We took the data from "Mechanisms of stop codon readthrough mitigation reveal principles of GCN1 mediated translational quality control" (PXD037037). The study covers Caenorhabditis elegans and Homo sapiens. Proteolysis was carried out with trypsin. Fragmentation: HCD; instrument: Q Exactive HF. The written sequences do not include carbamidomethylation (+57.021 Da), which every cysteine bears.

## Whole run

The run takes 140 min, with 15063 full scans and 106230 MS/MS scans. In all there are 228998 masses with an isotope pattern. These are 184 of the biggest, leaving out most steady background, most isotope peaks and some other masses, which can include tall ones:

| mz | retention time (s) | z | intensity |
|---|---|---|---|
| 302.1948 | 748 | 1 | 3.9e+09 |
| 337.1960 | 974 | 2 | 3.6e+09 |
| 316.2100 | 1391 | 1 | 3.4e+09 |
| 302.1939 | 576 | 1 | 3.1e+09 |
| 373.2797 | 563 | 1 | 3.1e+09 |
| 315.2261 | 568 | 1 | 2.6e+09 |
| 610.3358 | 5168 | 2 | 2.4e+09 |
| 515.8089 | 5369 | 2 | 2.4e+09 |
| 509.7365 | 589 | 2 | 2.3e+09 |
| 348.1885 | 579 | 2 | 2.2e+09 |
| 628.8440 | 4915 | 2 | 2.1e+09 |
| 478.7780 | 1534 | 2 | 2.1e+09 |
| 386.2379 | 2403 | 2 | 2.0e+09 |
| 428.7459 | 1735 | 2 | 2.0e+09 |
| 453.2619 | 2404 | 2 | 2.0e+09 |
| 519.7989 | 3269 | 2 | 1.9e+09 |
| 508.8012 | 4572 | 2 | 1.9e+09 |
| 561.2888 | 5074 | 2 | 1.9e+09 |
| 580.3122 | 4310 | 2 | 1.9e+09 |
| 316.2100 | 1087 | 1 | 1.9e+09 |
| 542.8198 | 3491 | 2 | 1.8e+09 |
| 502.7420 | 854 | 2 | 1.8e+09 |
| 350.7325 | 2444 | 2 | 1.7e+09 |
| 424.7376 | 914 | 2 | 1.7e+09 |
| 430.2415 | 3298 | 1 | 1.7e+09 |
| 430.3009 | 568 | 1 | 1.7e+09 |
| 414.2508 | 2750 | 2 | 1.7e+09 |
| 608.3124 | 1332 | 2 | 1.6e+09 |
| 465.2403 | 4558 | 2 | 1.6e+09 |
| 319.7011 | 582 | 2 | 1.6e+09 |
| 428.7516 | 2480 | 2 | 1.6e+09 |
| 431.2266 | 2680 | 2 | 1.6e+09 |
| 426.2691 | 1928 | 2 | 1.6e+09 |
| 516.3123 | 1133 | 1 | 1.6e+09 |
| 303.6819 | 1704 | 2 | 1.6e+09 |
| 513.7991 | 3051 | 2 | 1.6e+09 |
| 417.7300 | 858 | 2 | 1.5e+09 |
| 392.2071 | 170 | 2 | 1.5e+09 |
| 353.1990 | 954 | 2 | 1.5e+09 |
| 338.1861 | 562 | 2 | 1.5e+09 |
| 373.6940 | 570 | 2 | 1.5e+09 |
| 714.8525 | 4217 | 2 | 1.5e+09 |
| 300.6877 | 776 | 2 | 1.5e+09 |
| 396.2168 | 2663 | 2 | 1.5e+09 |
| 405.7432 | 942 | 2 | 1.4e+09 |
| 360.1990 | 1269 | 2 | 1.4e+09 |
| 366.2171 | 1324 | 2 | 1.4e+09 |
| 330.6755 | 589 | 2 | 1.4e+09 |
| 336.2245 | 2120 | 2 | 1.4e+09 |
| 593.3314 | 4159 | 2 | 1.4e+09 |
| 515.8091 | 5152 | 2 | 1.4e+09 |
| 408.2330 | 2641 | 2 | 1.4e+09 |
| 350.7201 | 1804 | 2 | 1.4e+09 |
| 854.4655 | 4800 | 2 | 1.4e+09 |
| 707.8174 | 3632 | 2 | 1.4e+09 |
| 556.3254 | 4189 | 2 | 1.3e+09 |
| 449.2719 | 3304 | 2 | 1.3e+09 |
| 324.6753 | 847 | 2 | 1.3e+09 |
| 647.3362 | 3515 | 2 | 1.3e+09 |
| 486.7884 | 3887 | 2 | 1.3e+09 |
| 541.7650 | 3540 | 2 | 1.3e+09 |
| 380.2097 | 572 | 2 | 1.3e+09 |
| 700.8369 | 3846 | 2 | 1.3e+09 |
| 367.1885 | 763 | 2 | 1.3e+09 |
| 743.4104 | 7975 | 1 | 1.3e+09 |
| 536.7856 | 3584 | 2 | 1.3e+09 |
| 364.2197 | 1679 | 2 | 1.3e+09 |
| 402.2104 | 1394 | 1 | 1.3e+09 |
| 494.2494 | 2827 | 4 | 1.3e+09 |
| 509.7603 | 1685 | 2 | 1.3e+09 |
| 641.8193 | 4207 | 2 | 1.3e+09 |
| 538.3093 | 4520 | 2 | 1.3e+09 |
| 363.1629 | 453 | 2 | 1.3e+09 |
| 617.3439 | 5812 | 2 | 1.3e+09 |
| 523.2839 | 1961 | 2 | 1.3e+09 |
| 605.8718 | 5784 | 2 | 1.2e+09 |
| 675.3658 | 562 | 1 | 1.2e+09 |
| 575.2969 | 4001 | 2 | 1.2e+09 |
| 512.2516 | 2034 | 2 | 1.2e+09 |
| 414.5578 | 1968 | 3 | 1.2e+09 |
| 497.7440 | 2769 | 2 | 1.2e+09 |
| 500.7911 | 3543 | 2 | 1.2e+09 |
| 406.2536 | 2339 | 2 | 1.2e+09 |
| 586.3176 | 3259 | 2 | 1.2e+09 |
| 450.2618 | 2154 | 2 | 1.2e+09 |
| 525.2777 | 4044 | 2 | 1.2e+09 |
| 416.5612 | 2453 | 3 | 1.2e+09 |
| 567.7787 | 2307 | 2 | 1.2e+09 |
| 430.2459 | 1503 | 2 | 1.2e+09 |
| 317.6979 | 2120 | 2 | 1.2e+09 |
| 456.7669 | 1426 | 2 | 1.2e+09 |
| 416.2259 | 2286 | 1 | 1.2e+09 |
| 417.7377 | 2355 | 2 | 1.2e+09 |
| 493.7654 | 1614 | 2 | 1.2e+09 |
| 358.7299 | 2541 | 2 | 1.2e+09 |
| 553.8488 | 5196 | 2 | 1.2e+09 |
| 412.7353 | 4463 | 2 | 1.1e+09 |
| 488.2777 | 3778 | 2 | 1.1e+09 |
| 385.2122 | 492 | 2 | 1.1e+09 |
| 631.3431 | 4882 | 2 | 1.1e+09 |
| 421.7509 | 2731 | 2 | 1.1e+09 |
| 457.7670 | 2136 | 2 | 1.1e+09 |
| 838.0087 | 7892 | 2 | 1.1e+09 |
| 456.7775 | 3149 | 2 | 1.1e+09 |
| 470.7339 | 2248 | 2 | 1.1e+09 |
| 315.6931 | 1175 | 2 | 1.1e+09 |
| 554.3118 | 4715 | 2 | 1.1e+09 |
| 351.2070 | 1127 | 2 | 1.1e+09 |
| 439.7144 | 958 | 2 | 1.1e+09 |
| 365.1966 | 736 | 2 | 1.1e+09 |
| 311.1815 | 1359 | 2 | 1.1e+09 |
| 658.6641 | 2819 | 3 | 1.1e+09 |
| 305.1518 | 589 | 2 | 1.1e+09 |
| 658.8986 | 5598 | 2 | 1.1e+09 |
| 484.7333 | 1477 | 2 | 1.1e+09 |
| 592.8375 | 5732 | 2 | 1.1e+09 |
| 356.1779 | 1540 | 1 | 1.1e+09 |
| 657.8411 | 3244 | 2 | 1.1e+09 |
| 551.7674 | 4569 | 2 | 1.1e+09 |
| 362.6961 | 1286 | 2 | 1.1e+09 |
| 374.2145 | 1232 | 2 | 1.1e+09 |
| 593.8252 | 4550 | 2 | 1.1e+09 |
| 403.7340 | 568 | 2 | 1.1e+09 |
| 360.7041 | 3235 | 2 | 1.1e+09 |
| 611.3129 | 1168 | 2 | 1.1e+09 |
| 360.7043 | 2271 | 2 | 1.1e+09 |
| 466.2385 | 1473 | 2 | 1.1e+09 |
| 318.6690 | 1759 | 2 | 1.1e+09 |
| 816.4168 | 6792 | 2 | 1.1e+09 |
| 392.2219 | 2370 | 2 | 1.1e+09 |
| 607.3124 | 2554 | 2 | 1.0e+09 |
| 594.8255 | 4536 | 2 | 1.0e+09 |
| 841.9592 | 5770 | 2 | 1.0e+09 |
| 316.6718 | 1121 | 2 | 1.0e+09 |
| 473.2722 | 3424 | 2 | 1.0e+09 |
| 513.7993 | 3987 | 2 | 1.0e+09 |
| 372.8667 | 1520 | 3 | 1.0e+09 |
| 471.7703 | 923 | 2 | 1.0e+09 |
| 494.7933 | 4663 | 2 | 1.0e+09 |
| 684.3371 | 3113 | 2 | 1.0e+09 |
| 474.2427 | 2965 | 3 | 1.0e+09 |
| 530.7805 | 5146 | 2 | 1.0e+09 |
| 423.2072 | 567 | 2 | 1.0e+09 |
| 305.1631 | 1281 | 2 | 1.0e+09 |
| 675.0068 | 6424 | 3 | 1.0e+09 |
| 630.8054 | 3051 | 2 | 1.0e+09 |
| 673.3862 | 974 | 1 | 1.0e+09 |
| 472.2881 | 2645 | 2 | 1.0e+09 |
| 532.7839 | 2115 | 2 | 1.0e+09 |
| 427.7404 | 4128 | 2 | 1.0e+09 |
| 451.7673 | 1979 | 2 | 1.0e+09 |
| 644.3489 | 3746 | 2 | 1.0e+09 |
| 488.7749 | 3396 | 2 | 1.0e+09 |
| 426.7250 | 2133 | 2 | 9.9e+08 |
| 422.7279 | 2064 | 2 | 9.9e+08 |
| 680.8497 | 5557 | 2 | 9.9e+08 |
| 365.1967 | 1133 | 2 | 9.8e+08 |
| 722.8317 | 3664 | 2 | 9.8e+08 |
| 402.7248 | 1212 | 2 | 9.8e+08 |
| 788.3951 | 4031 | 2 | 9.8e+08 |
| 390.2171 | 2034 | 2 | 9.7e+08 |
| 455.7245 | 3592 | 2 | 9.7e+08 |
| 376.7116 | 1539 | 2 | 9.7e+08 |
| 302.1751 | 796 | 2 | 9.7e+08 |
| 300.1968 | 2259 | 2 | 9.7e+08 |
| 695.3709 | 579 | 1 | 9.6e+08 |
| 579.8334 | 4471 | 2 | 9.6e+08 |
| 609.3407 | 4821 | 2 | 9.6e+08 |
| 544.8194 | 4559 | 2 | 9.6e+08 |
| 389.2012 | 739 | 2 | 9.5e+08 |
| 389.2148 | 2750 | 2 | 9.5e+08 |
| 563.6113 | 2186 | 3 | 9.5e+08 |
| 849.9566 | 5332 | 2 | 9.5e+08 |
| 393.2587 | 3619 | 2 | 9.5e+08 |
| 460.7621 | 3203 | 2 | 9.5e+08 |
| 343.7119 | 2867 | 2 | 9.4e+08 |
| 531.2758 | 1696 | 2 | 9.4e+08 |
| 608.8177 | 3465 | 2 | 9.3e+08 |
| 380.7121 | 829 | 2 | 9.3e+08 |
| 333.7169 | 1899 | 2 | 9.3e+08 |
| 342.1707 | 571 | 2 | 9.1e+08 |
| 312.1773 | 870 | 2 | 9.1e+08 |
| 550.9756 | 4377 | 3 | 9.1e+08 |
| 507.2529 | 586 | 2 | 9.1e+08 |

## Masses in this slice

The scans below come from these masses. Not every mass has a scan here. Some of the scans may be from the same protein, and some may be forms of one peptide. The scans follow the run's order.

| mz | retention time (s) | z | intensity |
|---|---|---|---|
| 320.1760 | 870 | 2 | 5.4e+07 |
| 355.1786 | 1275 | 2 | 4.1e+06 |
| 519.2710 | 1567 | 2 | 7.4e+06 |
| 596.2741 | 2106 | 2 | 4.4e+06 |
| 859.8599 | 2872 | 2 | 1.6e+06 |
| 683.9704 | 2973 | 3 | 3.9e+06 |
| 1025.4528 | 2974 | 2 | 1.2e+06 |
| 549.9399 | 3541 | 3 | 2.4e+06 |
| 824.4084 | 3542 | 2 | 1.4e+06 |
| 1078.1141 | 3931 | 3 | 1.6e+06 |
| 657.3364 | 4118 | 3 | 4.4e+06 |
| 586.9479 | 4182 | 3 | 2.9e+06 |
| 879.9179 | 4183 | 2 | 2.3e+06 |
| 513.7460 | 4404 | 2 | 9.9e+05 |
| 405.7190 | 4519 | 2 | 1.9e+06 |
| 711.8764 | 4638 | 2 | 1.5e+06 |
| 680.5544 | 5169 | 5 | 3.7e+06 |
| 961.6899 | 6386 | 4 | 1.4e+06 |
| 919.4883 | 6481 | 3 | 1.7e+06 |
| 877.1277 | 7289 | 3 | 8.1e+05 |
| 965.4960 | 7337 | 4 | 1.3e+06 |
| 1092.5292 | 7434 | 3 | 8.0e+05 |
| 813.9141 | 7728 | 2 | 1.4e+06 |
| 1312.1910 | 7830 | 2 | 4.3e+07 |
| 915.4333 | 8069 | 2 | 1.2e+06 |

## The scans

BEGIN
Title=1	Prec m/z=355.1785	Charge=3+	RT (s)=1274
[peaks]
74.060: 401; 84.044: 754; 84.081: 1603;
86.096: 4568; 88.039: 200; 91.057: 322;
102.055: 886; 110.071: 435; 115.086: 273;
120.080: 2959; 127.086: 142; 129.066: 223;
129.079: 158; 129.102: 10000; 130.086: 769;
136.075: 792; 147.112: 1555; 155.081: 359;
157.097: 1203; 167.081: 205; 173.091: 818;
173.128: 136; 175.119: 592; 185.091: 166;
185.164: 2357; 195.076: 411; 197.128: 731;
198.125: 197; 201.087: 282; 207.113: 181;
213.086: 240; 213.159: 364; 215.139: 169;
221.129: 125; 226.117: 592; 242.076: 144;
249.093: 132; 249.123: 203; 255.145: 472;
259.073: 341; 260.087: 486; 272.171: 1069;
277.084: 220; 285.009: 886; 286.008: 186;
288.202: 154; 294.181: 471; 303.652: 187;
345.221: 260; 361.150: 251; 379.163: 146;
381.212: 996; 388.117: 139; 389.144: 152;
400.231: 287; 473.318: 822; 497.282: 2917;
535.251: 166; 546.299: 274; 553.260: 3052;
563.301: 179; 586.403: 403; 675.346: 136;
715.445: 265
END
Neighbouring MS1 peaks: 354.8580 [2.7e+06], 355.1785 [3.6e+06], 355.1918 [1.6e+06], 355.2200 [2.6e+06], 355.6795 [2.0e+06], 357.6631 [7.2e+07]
Plausible peptides: none found

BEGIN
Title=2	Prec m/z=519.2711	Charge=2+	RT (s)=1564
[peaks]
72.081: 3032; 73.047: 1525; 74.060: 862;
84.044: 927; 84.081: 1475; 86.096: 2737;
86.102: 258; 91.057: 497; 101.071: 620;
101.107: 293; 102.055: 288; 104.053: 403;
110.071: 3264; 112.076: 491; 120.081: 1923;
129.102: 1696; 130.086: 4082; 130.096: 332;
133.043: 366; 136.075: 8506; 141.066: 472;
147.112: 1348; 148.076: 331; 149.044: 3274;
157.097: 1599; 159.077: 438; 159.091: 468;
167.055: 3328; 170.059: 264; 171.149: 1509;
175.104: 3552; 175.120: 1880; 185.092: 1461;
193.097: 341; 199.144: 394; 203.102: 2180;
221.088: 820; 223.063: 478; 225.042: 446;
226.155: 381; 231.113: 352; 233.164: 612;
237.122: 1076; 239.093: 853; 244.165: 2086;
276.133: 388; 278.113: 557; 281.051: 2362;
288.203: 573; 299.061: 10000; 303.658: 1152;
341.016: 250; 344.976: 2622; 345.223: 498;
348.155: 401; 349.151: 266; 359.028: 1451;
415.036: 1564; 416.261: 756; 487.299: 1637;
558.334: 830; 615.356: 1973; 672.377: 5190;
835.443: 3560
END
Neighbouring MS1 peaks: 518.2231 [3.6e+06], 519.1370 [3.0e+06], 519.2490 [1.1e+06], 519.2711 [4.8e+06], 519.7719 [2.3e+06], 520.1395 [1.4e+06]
Plausible peptides:
  TTYGGAAAAVR - 0.99
Protein: Nuclear pore complex protein Nup153 (NUP153, P49790, Homo sapiens)
What each peak is:
imm Y 136.075
y8 672.377
y9 835.443
a2 175.104
imm V 72.081
b2 203.102
y7 615.356
y1 175.120
y5 487.299
b2-H2O 185.092
a1 74.060
y6 558.334
y4 416.261
int(YGG) 278.113
y3 345.223
b3-H2O 348.155
int(YGGA) 349.151

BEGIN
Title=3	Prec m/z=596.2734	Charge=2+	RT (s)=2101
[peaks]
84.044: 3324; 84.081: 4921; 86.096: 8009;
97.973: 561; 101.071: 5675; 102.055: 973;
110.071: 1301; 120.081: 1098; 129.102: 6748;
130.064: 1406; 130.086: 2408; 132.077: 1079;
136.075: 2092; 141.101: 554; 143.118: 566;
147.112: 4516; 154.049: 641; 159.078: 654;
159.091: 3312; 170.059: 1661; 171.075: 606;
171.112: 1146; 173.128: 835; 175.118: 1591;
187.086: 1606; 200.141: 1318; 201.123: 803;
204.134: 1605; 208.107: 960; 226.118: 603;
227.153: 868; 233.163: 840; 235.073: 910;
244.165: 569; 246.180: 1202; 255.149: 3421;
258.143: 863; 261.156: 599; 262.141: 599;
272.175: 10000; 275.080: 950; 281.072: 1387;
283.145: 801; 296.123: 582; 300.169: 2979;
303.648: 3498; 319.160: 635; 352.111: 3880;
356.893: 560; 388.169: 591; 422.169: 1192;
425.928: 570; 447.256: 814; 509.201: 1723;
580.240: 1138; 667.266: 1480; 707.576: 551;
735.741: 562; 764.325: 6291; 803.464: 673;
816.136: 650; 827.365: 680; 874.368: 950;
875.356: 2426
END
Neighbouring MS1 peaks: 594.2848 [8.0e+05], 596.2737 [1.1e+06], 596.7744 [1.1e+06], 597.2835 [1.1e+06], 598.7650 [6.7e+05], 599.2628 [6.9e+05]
Plausible peptides:
  WIQPSASCDK - 0.99
Protein: Inner nuclear membrane protein Man1 (LEMD3, Q9Y2U8, Homo sapiens)
What each peak is:
a2 272.175
imm L/I 86.096
y1-H2O 129.102
y7 764.325
imm Q 101.071
imm K-NH3 84.081
y1 147.112
imm Q-NH3 84.044
imm W 159.091
b2 300.169
y8-NH3 875.356
y1-NH3 130.086
y4 509.201
y6 667.266
y3 422.169
y5 580.240
y8-H2O 874.368
y2 262.141

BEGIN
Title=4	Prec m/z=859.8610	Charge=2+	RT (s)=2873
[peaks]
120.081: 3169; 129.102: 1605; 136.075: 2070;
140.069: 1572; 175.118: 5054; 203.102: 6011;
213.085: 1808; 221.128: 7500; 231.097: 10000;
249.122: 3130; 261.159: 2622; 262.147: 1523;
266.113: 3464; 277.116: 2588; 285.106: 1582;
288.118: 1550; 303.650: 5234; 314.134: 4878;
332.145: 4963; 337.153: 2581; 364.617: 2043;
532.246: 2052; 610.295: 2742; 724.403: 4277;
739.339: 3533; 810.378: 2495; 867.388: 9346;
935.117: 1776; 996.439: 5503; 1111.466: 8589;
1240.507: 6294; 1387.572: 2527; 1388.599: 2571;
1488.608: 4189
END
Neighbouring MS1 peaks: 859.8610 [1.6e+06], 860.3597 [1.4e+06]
Plausible peptides:
  TETFEDEGAENSFSR - 0.99
Protein: Failed axon connections homolog (FAXC, Q5TGI0, Homo sapiens)
What each peak is:
b2 231.097
y8 867.388
y10 1111.466
int(TF-CO) 221.128
y11 1240.507
a2 203.102
y9 996.439
y1 175.118
b3 332.145
b3-H2O 314.134
y13 1488.608
y6 739.339
imm F 120.081
int(TF) 249.122
y5 610.295
int(FE) 277.116
y12 1387.572
y7 810.378
b2-H2O 213.085
y2 262.147

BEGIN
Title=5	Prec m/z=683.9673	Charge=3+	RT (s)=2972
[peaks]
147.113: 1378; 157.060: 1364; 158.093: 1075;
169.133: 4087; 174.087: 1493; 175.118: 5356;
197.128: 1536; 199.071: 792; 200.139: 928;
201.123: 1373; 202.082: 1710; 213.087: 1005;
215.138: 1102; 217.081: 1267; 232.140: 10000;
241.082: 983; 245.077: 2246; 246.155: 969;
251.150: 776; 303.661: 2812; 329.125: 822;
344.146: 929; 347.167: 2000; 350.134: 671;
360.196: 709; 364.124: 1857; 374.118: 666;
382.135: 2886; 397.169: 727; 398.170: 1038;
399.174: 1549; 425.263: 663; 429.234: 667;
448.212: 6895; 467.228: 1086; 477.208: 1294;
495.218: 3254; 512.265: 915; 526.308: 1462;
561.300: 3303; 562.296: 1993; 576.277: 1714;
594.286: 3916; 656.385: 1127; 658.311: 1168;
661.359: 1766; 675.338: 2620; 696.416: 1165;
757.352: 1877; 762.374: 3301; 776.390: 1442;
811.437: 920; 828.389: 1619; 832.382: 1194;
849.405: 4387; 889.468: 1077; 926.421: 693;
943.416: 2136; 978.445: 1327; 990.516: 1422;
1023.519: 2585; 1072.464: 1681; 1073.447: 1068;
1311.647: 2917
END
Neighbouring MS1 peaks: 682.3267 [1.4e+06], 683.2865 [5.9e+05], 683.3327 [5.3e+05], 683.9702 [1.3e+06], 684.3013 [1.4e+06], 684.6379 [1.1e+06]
Plausible peptides:
  EDHLVYADEESSNITDGR - 0.99
Protein: Nuclear pore complex protein Nup153 (NUP153, P49790, Homo sapiens)
What each peak is:
y2 232.140
y4 448.212
y1 175.118
y8 849.405
b5 594.286
y5 561.300
y7 762.374
b4 495.218
b3 382.135
y6 675.338
b2 245.077
b8 943.416
y3 347.167
b6 757.352
b3-H2O 364.124
b5-H2O 576.277
int(SN) 202.082
b9 1072.464
b7 828.389
int(IT-H2O) 197.128
y3^2 174.087
y9 978.445
b4-H2O 477.208
a2 217.081
y8-NH3 832.382
y6-NH3 658.311
int(IT) 215.138
a4 467.228
y1-NH3 158.093
int(HL) 251.150
int(YAD) 350.134
int(DEE) 374.118

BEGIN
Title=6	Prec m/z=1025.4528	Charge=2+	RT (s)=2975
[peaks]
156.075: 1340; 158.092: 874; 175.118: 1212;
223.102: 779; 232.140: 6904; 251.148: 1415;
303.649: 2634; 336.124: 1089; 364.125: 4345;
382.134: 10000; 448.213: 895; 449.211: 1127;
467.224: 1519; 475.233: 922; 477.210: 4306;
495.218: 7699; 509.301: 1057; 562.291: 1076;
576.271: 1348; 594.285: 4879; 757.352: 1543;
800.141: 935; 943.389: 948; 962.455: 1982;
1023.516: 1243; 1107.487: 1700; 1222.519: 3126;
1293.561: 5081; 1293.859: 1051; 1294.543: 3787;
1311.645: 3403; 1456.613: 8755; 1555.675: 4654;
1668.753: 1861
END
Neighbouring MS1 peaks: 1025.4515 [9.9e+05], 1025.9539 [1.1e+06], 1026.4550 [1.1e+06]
Same neutral mass as scan 5, at another charge and at about the same time. The peaks in common include that scan's b3, b4, b5, b6, y1, y2 and y4.
Plausible peptides:
  EDHLVYADEESSNITDGR - 0.99
Protein: Nuclear pore complex protein Nup153 (NUP153, P49790, Homo sapiens)
What each peak is:
b3 382.134
y13 1456.613
b4 495.218
y2 232.140
y12 1293.561
b5 594.285
y14 1555.675
b3-H2O 364.125
b4-H2O 477.210
y11 1222.519
y15 1668.753
y10 1107.487
b6 757.352
a4 467.224
int(HL) 251.148
b5-H2O 576.271
y1 175.118
y4 448.213
y1-NH3 158.092

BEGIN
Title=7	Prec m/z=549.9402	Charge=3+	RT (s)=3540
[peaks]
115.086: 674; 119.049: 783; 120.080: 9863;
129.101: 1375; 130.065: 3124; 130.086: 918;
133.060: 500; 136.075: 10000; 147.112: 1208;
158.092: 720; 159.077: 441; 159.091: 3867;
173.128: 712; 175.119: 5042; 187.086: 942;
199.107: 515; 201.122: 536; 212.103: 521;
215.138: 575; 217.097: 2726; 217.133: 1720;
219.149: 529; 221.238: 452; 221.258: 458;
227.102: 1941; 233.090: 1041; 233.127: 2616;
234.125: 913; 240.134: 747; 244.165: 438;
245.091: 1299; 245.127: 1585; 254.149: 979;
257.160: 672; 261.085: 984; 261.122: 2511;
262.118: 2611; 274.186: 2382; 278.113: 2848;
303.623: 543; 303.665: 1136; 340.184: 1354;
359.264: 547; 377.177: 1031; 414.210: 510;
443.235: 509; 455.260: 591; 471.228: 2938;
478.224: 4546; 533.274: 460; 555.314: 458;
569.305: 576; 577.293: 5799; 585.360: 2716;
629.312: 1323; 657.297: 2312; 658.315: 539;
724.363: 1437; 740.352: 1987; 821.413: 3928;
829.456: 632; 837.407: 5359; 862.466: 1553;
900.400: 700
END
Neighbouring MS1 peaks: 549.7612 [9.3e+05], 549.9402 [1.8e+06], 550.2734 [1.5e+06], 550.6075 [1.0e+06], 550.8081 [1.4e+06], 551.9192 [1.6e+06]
Plausible peptides:
  RGEAGWEGGYPEIVK - 0.99
Protein: RNA cytosine C(5)-methyltransferase NSUN2 (NSUN2, Q08J23, Homo sapiens)
What each peak is:
imm Y 136.075
imm W 159.091
b5 471.228
int(GGY) 278.113
y5 585.360
y8 862.466
y1-H2O 129.101
int(PEI) 340.184
y1 147.112
y1-NH3 130.086
b9 900.400
y3 359.264
b4 414.210
a5 443.235

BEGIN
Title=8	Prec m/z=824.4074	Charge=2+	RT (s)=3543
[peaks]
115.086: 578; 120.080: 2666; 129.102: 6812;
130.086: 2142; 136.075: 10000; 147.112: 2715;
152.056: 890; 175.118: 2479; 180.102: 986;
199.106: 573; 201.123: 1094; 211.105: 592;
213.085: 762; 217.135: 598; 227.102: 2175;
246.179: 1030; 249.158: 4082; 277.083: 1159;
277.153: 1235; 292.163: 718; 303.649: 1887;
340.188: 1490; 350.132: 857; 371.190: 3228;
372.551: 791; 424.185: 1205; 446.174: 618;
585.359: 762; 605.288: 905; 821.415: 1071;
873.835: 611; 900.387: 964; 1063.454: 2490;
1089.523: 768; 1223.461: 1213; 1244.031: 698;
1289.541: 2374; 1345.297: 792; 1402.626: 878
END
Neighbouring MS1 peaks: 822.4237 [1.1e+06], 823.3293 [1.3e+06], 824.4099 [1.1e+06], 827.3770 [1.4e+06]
Same neutral mass as scan 7, in a different charge state and at about the same time. The peaks in common include that scan's b9, y1 and y5.
Plausible peptides:
  RGEAGWEGGYPEIVK - 0.90
Protein: RNA cytosine C(5)-methyltransferase NSUN2 (NSUN2, Q08J23, Homo sapiens)
What each peak is:
imm Y 136.075
y1-H2O 129.102
y1 147.112
b10 1063.454
b12 1289.541
y1-NH3 130.086
y2 246.179
b9 900.387
b13 1402.626
y5 585.359

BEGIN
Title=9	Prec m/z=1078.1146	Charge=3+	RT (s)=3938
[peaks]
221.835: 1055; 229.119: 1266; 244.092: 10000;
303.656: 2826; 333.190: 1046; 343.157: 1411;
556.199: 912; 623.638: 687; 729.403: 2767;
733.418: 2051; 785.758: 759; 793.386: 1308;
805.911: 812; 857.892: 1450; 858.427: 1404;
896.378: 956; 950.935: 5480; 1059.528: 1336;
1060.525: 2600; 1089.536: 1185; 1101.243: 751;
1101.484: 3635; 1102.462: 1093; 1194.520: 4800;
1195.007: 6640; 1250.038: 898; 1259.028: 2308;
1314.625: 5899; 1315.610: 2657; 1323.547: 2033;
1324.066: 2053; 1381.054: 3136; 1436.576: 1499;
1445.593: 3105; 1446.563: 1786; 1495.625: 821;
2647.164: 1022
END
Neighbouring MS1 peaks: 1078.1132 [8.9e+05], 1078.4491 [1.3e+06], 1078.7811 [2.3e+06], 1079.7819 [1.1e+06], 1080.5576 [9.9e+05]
Plausible peptides:
  DGAVEDEEGEGEDGEERDPETEEPLWASR - 0.90
Protein: Inner nuclear membrane protein Man1 (LEMD3, Q9Y2U8, Homo sapiens)
What each peak is:
b3 244.092
y11 1314.625
y16^2 950.935
y21^2 1194.520
y19^2 1101.484
y24^2 1381.054
y25^2 1445.593
y6 729.403
y22^2 1259.028
y23^2 1323.547
y25-H2O^2 1436.576
y14^2 857.892
b4 343.157
y13^2 793.386
int(VE) 229.119
y3 333.190
y22-H2O^2 1250.038

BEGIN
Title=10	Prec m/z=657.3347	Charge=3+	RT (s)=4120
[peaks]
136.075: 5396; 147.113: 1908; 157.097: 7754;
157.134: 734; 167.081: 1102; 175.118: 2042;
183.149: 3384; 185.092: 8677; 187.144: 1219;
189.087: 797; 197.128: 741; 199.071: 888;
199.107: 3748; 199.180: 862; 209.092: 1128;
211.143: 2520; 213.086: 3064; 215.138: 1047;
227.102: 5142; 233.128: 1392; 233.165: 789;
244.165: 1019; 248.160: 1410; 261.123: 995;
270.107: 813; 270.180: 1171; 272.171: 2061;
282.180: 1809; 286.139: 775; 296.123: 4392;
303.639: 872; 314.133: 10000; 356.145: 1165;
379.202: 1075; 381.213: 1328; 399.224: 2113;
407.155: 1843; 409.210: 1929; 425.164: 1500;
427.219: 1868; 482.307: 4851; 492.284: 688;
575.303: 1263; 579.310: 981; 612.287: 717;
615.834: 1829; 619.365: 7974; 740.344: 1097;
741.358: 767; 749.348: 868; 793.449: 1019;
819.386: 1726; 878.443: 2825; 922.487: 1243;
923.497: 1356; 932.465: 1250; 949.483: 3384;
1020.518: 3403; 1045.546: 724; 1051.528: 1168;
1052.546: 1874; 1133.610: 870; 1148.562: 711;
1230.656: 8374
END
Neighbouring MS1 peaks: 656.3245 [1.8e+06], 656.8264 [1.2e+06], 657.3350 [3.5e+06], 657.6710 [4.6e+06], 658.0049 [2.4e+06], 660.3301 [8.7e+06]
Plausible peptides:
  SPEPDTLPLAAGSDHPLPR - 0.99
Protein: F-box/LRR-repeat protein 19 (FBXL19, Q6PCT2, Homo sapiens)
What each peak is:
b3 314.133
b2 185.092
y12 1230.656
y5 619.365
a2 157.097
int(PE) 227.102
y4 482.307
b3-H2O 296.123
int(PE-CO) 199.107
y10 1020.518
int(LP-CO) 183.149
y9 949.483
int(PD) 213.086
y8 878.443
int(LP) 211.143
y2 272.171
y1 175.118
int(PDTL) 427.219
y12^2 615.834
int(PLA) 282.180
b8-H2O 819.386
b9-H2O 932.465
int(TL-CO) 187.144
int(PE-H2O) 209.092
b2-H2O 167.081
b7 740.344
int(TL) 215.138
y11 1133.610
a3 286.139
int(TL-H2O) 197.128
Probably mixed in: YPEETLSLMTK (2+), giving y1 147.113, y2 248.160, b2 261.123, y3 379.202, y4 492.284, y7 793.449, y8 922.487, y9 1051.528

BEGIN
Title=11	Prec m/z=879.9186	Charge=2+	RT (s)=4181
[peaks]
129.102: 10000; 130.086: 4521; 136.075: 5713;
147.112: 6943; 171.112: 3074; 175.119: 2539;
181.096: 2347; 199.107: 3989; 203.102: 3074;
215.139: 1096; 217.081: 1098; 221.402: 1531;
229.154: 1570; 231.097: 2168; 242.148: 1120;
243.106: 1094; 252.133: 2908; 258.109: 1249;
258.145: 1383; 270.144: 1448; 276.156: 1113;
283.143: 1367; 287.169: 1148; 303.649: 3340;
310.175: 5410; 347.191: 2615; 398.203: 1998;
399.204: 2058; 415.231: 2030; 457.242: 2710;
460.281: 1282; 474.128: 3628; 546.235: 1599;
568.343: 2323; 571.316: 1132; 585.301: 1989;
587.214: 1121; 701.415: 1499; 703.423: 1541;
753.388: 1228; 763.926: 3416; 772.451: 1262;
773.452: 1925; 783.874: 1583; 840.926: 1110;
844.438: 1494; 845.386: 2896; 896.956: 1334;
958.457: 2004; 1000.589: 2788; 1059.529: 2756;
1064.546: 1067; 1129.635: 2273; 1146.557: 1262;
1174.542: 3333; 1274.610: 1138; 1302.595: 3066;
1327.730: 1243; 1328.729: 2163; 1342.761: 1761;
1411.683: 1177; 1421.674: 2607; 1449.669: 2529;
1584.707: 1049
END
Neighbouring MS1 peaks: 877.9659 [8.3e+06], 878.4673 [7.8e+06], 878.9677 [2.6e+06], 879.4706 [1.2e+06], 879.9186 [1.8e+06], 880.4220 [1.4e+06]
Plausible peptides:
  MREELGELSEQFYK - 0.99
Protein: Lon protease homolog 2, peroxisomal (LONP2, Q86WA8, Homo sapiens)
What each peak is:
y1-H2O 129.102
y1 147.112
imm Y 136.075
y2 310.175
y1-NH3 130.086
b10 1174.542
b11 1302.595
b7 845.386
y3 457.242
a12 1421.674
b12 1449.669
b8 958.457
y4 585.301
b4 546.235

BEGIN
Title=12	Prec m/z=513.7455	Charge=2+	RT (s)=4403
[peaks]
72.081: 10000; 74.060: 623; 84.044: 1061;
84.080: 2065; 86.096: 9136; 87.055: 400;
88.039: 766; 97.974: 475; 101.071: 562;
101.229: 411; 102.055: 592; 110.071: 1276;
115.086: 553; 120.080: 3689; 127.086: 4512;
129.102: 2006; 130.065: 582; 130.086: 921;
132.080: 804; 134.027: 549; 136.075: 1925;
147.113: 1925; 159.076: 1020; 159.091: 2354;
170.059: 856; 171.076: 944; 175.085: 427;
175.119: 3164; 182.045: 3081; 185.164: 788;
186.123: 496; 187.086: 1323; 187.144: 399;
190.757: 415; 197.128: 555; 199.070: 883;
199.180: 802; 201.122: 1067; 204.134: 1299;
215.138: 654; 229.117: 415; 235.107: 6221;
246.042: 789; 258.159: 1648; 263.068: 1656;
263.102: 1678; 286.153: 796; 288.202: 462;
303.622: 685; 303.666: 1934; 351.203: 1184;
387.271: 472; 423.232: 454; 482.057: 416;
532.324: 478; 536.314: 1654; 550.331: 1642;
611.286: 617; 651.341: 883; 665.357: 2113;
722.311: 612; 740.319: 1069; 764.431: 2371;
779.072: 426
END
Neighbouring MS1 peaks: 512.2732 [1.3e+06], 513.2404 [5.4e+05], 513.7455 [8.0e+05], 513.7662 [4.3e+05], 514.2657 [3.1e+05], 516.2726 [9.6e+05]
Plausible peptides:
  DM(ox)LDIFTR - 0.90
Protein: Signal peptide peptidase-like 2B (SPPL2B, Q8TCT7, Homo sapiens)
What each peak is:
imm L/I 86.096
imm F 120.080
y1 175.119
y6 764.431
b2 263.068
y4 536.314
y2-H2O 258.159
y5 651.341
b2-CH4SO 199.070
a1 88.039
imm T 74.060
y3 423.232

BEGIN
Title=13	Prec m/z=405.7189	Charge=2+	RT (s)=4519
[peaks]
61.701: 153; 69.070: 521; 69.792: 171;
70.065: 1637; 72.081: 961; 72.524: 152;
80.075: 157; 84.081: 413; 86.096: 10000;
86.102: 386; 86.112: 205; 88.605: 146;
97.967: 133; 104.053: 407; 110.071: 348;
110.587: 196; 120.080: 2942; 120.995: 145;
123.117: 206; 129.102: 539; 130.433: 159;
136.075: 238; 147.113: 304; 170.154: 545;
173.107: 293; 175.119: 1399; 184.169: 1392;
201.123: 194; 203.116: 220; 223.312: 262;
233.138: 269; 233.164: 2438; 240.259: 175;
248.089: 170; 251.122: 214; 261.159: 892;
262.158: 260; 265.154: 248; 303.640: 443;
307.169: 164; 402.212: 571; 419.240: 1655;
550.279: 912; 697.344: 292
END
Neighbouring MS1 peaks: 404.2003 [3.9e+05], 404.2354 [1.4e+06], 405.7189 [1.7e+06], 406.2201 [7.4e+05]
Plausible peptides:
  LFSTTNK - 0.20
  ISYSVNK - 0.10
The fragments do not clearly separate these candidates.
Protein: Medium-chain specific acyl-CoA dehydrogenase, mitochondrial (acdh-7, Q22781, Caenorhabditis elegans), if the peptide is right
What each peak is for the leading candidate:
imm L/I 86.096
imm F 120.080
a2 233.164
b5 550.279
b2 261.159
y1-H2O 129.102
imm K-NH3 84.081
y1 147.113
y6 697.344

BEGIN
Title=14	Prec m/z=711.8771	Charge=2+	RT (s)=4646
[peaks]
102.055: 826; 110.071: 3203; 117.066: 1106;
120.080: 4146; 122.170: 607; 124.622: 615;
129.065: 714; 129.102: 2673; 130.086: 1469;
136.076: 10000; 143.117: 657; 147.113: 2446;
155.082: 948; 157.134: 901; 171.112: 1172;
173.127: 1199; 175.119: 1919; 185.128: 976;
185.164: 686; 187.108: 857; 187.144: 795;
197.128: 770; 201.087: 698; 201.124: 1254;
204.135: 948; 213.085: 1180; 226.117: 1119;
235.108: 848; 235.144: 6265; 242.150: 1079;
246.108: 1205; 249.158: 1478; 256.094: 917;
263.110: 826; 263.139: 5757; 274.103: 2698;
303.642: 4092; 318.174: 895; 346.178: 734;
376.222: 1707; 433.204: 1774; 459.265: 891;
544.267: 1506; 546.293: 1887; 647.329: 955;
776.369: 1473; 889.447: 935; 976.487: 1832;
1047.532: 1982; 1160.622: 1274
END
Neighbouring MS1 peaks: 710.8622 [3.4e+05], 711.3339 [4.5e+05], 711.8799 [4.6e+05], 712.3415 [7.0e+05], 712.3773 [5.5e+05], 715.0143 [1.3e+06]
Plausible peptides:
  VYLASLETLDNGK - 0.99
Protein: Aldehyde dehydrogenase X, mitochondrial (ALDH1B1, P30837, Homo sapiens)
What each peak is:
imm Y 136.076
a2 235.144
b2 263.139
y1-H2O 129.102
y1 147.113
y10 1047.532
y5 546.293
y9 976.487
y4 433.204
b3 376.222
y7 776.369
y1-NH3 130.086
y11 1160.622
int(SL) 201.124
int(SL-CO) 173.127
int(LA) 185.128
y6 647.329
y2 204.135
y8 889.447
int(LA-CO) 157.134
y3 318.174
y2-NH3 187.108
imm E 102.055

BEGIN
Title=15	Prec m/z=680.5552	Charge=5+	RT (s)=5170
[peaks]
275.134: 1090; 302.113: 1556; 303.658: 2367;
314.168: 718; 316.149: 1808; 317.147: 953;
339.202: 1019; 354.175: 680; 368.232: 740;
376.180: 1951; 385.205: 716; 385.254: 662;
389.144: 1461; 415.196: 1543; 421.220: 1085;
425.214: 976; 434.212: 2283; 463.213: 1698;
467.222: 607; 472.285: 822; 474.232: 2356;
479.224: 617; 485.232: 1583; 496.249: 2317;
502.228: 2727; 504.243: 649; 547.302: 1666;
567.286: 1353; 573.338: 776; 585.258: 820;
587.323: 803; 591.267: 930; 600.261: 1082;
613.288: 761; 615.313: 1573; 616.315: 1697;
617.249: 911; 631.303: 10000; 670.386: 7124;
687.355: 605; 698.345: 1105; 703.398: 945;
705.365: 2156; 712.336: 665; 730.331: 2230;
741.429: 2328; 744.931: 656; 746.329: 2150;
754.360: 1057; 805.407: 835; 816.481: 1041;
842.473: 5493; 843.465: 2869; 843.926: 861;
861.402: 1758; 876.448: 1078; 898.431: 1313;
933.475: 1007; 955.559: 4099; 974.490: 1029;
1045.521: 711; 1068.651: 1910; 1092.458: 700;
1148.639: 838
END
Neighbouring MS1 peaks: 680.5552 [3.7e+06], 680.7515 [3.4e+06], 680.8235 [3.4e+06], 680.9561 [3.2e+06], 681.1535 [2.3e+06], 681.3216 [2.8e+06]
Plausible peptides:
  HAPQLSALDLSHCAHVGDPSVHLLTAPTSPLR via the M+1 peak - 0.90
Protein: F-box/LRR-repeat protein 19 (FBXL19, Q6PCT2, Homo sapiens)
What each peak is:
y6 670.386
y8 842.473
y9 955.559
y7 741.429
b4 434.212
b7 705.365
y10 1068.651
int(DLS) 316.149
b6-H2O 616.315
b5 547.302
int(PSVH) 421.220
int(PQL) 339.202
b9 933.475
y4 472.285
y17^3 587.323
y5 573.338
y3-NH3 368.232
y3 385.254
y14^2 744.931
b7-H2O 687.355

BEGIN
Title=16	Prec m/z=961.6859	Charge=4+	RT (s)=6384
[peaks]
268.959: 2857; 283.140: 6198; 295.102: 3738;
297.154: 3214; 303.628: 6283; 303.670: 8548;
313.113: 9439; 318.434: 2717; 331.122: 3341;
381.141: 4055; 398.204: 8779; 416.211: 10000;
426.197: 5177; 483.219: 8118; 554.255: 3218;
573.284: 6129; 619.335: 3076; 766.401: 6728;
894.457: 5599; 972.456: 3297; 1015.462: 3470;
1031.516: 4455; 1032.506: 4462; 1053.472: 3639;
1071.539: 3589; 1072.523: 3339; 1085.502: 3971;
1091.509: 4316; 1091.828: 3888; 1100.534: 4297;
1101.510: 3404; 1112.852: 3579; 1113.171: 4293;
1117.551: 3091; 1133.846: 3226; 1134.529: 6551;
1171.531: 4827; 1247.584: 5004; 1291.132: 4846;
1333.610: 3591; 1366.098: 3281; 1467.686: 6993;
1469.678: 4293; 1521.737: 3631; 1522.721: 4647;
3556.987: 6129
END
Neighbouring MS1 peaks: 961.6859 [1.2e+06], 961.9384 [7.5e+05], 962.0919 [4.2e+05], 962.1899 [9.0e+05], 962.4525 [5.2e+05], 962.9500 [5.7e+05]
Plausible peptides:
  EGSGIGAIDSNLDWSHNFTNM(ox)LGYTDHQFTELTR via the M+1 peak - 0.50
  EGSGIGAIDSNLDWSHN(deam)FTNM(ox)LGYTDHQFTELTR - 0.15
  EGSGIGAIDSNLDWSHNFTN(deam)M(ox)LGYTDHQFTELTR - 0.15
  EGSGIGAIDSN(deam)LDWSHNFTNM(ox)LGYTDHQFTELTR - 0.10
Protein: Citrate synthase, mitochondrial (CS, O75390, Homo sapiens)
What each peak is for the leading candidate:
b4-H2O 313.113
b6-H2O 483.219
y12 1467.686
y6 766.401
y7 894.457
b5-H2O 426.197
y10 1247.584
y30^3 1171.531
y8 1031.516
b4 331.122
y29^3 1133.846
b7-H2O 554.255
y5 619.335

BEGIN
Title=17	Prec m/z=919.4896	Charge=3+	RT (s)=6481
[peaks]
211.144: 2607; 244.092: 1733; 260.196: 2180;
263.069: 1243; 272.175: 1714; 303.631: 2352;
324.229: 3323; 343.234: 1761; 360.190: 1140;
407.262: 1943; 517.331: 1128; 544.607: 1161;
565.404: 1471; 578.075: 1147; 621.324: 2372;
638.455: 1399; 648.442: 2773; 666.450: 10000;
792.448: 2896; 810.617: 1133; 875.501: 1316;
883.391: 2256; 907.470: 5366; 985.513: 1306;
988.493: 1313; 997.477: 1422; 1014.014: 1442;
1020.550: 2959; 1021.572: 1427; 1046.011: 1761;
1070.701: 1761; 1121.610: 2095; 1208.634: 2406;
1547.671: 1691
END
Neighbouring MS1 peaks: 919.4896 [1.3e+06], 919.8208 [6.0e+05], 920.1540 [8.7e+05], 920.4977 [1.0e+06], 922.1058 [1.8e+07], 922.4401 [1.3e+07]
Plausible peptides:
  KLTPLLPPPLTDM(ox)DSTLDSSTGSLLK - 0.90
Protein: Inner nuclear membrane protein Man1 (LEMD3, Q9Y2U8, Homo sapiens)
What each peak is:
b6 666.450
y9 907.470
int(PLL) 324.229
y10 1020.550
y8 792.448
b6-H2O 648.442
int(PL) 211.144
y12 1208.634
int(PPPLTD) 621.324
y2 260.196
y11 1121.610
b3 343.234
y20^2 1046.011
b10 1070.701
y20-CH4SO^2 1014.014
y19^2 997.477
a6 638.455
y19-H2O^2 988.493
int(DM(ox)) 263.069
y5 517.331

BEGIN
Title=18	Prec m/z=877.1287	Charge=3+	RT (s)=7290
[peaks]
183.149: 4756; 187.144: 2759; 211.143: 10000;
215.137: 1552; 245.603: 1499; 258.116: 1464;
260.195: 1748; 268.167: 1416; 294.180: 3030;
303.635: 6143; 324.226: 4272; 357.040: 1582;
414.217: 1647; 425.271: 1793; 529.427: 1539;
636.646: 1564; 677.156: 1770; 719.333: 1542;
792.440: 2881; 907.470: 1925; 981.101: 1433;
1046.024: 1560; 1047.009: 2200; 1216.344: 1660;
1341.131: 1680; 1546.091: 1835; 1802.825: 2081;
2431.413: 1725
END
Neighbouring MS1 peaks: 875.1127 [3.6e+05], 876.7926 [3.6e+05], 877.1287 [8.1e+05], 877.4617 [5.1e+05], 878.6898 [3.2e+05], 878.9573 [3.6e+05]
Plausible peptides:
  LTPLLPPPLTDM(ox)DSTLDSSTGSLLK via the M+1 peak - 0.85
Protein: Inner nuclear membrane protein Man1 (LEMD3, Q9Y2U8, Homo sapiens)
What each peak is:
int(PLL) 324.226
b3-H2O 294.180
y8 792.440
y3^2 187.144
y9 907.470
b4 425.271
y2 260.195
b2 215.137

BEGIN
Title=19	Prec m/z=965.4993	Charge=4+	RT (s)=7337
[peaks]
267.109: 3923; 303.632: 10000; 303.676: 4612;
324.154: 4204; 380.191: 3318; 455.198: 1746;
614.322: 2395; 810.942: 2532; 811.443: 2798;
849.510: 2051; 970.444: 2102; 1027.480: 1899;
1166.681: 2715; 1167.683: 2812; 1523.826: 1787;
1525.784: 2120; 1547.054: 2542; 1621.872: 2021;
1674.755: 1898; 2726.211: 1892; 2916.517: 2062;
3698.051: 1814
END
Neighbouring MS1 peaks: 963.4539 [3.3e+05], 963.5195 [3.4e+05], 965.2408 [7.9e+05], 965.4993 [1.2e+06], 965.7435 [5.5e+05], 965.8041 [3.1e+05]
Plausible peptides:
  EHILEDEKPESISDTTDLALPPEMPILIDFHALK via the M+2 peak - 0.60
Protein: Lon protease homolog 2, peroxisomal (LONP2, Q86WA8, Homo sapiens), if the peptide is right
What each peak is:
int(PPE) 324.154
b2 267.109
b3 380.191
y10 isotope 1167.683
y14^2 isotope 811.443
y10 1166.681
y14^2 810.942
b17^2 970.444
y13 1523.826
int(PPEM) 455.198

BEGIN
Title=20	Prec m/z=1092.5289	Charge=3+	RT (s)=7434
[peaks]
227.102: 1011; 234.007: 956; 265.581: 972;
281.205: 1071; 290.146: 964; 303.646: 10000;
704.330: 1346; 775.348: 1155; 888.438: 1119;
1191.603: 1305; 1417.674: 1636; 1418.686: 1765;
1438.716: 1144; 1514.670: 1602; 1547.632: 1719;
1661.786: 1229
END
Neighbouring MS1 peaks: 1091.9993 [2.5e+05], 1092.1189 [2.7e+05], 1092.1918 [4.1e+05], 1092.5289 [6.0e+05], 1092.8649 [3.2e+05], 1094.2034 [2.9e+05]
Plausible peptides:
  TTQLIEM(ox)LHADMNVPFPEGFVIANDVDNK via the M+1 peak - 0.50
  TTQLIEMLHADM(ox)NVPFPEGFVIANDVDNK via the M+1 peak - 0.40
The doubt is over which residue is modified.
Protein: RNA cytosine C(5)-methyltransferase NSUN2 (NSUN2, Q08J23, Homo sapiens)
What each peak is for the leading candidate:
y13 isotope 1418.686
y13 1417.674
b13 1514.670
y6 704.330
y11 1191.603
y15 1661.786
y7 775.348
y8 888.438

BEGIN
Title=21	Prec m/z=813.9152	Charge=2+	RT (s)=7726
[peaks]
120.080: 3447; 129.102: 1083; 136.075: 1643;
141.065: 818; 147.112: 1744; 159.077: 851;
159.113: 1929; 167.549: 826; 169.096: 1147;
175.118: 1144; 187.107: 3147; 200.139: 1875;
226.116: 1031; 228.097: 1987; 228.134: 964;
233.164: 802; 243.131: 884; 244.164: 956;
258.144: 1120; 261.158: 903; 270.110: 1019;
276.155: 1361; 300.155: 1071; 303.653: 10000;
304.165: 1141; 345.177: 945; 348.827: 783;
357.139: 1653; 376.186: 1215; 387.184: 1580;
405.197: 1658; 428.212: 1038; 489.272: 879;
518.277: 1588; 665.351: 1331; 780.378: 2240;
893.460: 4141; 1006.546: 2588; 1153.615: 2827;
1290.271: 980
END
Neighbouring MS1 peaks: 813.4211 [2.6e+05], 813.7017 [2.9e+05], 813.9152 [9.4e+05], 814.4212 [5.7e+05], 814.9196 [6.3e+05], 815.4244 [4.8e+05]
Plausible peptides:
  VSGTEFIIDFLEEK - 0.99
Protein: Failed axon connections homolog (FAXC, Q5TGI0, Homo sapiens)
What each peak is:
y7 893.460
imm F 120.080
b2 187.107
y9 1153.615
y8 1006.546
y6 780.378
a2 159.113
y1 147.112
y3 405.197
y4 518.277
y3-H2O 387.184
y2 276.155
y5 665.351
int(IDF) 376.186
b2-H2O 169.096
y2-H2O 258.144
y1-H2O 129.102
b3-H2O 226.116
b4 345.177
int(FI) 261.158
int(FIID) 489.272
int(GT) 159.077
int(GT-H2O) 141.065
int(FI-CO) 233.164

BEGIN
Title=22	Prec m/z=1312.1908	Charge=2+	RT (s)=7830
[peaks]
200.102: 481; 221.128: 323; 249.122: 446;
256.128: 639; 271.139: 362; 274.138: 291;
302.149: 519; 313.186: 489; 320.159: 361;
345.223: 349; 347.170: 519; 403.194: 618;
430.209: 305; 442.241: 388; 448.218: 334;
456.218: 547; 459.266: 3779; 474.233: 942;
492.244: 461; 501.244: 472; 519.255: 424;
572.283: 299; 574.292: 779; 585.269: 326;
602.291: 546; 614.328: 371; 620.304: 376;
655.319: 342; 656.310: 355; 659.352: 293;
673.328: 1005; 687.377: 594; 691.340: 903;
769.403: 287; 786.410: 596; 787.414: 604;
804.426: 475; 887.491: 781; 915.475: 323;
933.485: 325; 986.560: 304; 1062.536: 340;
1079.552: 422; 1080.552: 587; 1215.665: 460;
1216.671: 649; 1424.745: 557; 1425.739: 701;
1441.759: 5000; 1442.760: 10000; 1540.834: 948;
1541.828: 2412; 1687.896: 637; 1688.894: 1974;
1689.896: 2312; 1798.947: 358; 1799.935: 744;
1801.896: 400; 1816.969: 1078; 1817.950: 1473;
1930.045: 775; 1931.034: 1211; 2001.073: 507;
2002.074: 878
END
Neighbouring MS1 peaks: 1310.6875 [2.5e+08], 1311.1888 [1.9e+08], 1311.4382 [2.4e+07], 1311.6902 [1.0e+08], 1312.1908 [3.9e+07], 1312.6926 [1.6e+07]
Plausible peptides:
  GFLPENKFNHTLAEPILRDTGPR via the M+1 peak - 0.55
Protein: Chromodomain-helicase-DNA-binding protein 6 (CHD6, Q8TD26, Homo sapiens), if the peptide is right
What each peak is:
y15 1689.896
b12-NH3^2 691.340
b7 isotope 787.414
b7 786.410
b8 933.485
b8-H2O 915.475
b7-NH3 769.403

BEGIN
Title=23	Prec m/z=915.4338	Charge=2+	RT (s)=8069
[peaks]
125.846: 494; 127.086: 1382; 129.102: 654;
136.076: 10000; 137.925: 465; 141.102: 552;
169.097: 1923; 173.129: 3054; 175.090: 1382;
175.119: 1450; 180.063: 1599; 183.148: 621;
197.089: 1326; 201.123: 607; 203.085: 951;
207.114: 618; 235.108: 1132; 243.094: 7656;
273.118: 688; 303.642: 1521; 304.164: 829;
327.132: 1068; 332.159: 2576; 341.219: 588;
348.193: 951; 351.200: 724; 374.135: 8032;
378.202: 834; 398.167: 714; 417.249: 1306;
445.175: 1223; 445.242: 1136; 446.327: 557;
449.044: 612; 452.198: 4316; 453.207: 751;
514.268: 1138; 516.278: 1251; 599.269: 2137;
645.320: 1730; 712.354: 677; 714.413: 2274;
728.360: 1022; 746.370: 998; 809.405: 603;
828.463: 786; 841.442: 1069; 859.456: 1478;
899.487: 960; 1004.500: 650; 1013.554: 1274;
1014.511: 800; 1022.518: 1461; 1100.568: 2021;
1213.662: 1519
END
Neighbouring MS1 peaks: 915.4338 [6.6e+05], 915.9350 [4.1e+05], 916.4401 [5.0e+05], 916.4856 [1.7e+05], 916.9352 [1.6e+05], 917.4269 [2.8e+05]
Plausible peptides: no peptide assigned

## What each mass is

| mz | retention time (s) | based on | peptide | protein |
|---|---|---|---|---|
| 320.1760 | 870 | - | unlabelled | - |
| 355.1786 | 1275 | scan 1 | unlabelled | - |
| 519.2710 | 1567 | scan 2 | TTYGGAAAAVR | NUP153 |
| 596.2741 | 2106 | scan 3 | WIQPSASCDK | LEMD3 |
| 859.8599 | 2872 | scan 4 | TETFEDEGAENSFSR | FAXC |
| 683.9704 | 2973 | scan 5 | EDHLVYADEESSNITDGR | NUP153 |
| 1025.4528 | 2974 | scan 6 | EDHLVYADEESSNITDGR | NUP153 |
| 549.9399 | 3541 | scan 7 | RGEAGWEGGYPEIVK | NSUN2 |
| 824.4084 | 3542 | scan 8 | RGEAGWEGGYPEIVK | NSUN2 |
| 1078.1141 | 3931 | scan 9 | DGAVEDEEGEGEDGEERDPETEEPLWASR | LEMD3 |
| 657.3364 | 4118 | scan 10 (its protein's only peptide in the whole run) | SPEPDTLPLAAGSDHPLPR | FBXL19 (rests on one peptide) |
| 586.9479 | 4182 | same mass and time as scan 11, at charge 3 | MREELGELSEQFYK | LONP2 |
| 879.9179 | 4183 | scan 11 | MREELGELSEQFYK | LONP2 |
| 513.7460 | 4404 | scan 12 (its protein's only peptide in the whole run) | DM(ox)LDIFTR | SPPL2B (rests on one peptide) |
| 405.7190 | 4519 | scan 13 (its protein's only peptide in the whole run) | LFSTTNK (only a guess) | acdh-7, if the peptide is right (rests on one peptide) |
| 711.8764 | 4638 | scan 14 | VYLASLETLDNGK | ALDH1B1 |
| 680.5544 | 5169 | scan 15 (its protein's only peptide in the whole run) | HAPQLSALDLSHCAHVGDPSVHLLTAPTSPLR via the M+1 peak | FBXL19 (rests on one peptide) |
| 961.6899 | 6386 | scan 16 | EGSGIGAIDSNLDWSHNFTNM(ox)LGYTDHQFTELTR via the M+1 peak (modification uncertain) | CS |
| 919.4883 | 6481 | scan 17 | KLTPLLPPPLTDM(ox)DSTLDSSTGSLLK | LEMD3 |
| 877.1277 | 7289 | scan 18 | LTPLLPPPLTDM(ox)DSTLDSSTGSLLK via the M+1 peak | LEMD3 |
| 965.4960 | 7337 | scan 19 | EHILEDEKPESISDTTDLALPPEMPILIDFHALK via the M+2 peak (uncertain) | LONP2, if the peptide is right |
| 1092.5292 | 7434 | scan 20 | TTQLIEM(ox)LHADMNVPFPEGFVIANDVDNK via the M+1 peak (site uncertain) | NSUN2 |
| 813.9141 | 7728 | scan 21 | VSGTEFIIDFLEEK | FAXC |
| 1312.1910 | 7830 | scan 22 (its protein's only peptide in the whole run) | GFLPENKFNHTLAEPILRDTGPR via the M+1 peak (uncertain) | CHD6, if the peptide is right (rests on one peptide) |
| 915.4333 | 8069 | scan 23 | unlabelled | - |

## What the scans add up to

- Scans 2, 5 and 6: 2 peptides of Nuclear pore complex protein Nup153 (NUP153, P49790, Homo sapiens). These scans cover residues 83-100 and 264-274 of its 1475 residues.
- Scans 3, 9, 17 and 18: 4 peptides of Inner nuclear membrane protein Man1 (LEMD3, Q9Y2U8, Homo sapiens). These scans cover residues 214-242, 363-388 and 747-756 of its 911 residues.
- Scans 4 and 21: 2 peptides of Failed axon connections homolog (FAXC, Q5TGI0, Homo sapiens). These scans cover residues 157-170 and 367-381 of its 409 residues.
- Scans 7, 8 and 20: 2 peptides of RNA cytosine C(5)-methyltransferase NSUN2 (NSUN2, Q08J23, Homo sapiens). These scans cover residues 29-43 and 191-219 of its 767 residues.
- Scans 10 and 15: 2 peptides of F-box/LRR-repeat protein 19 (FBXL19, Q6PCT2, Homo sapiens). These scans cover residues 408-426 and 595-626 of its 694 residues.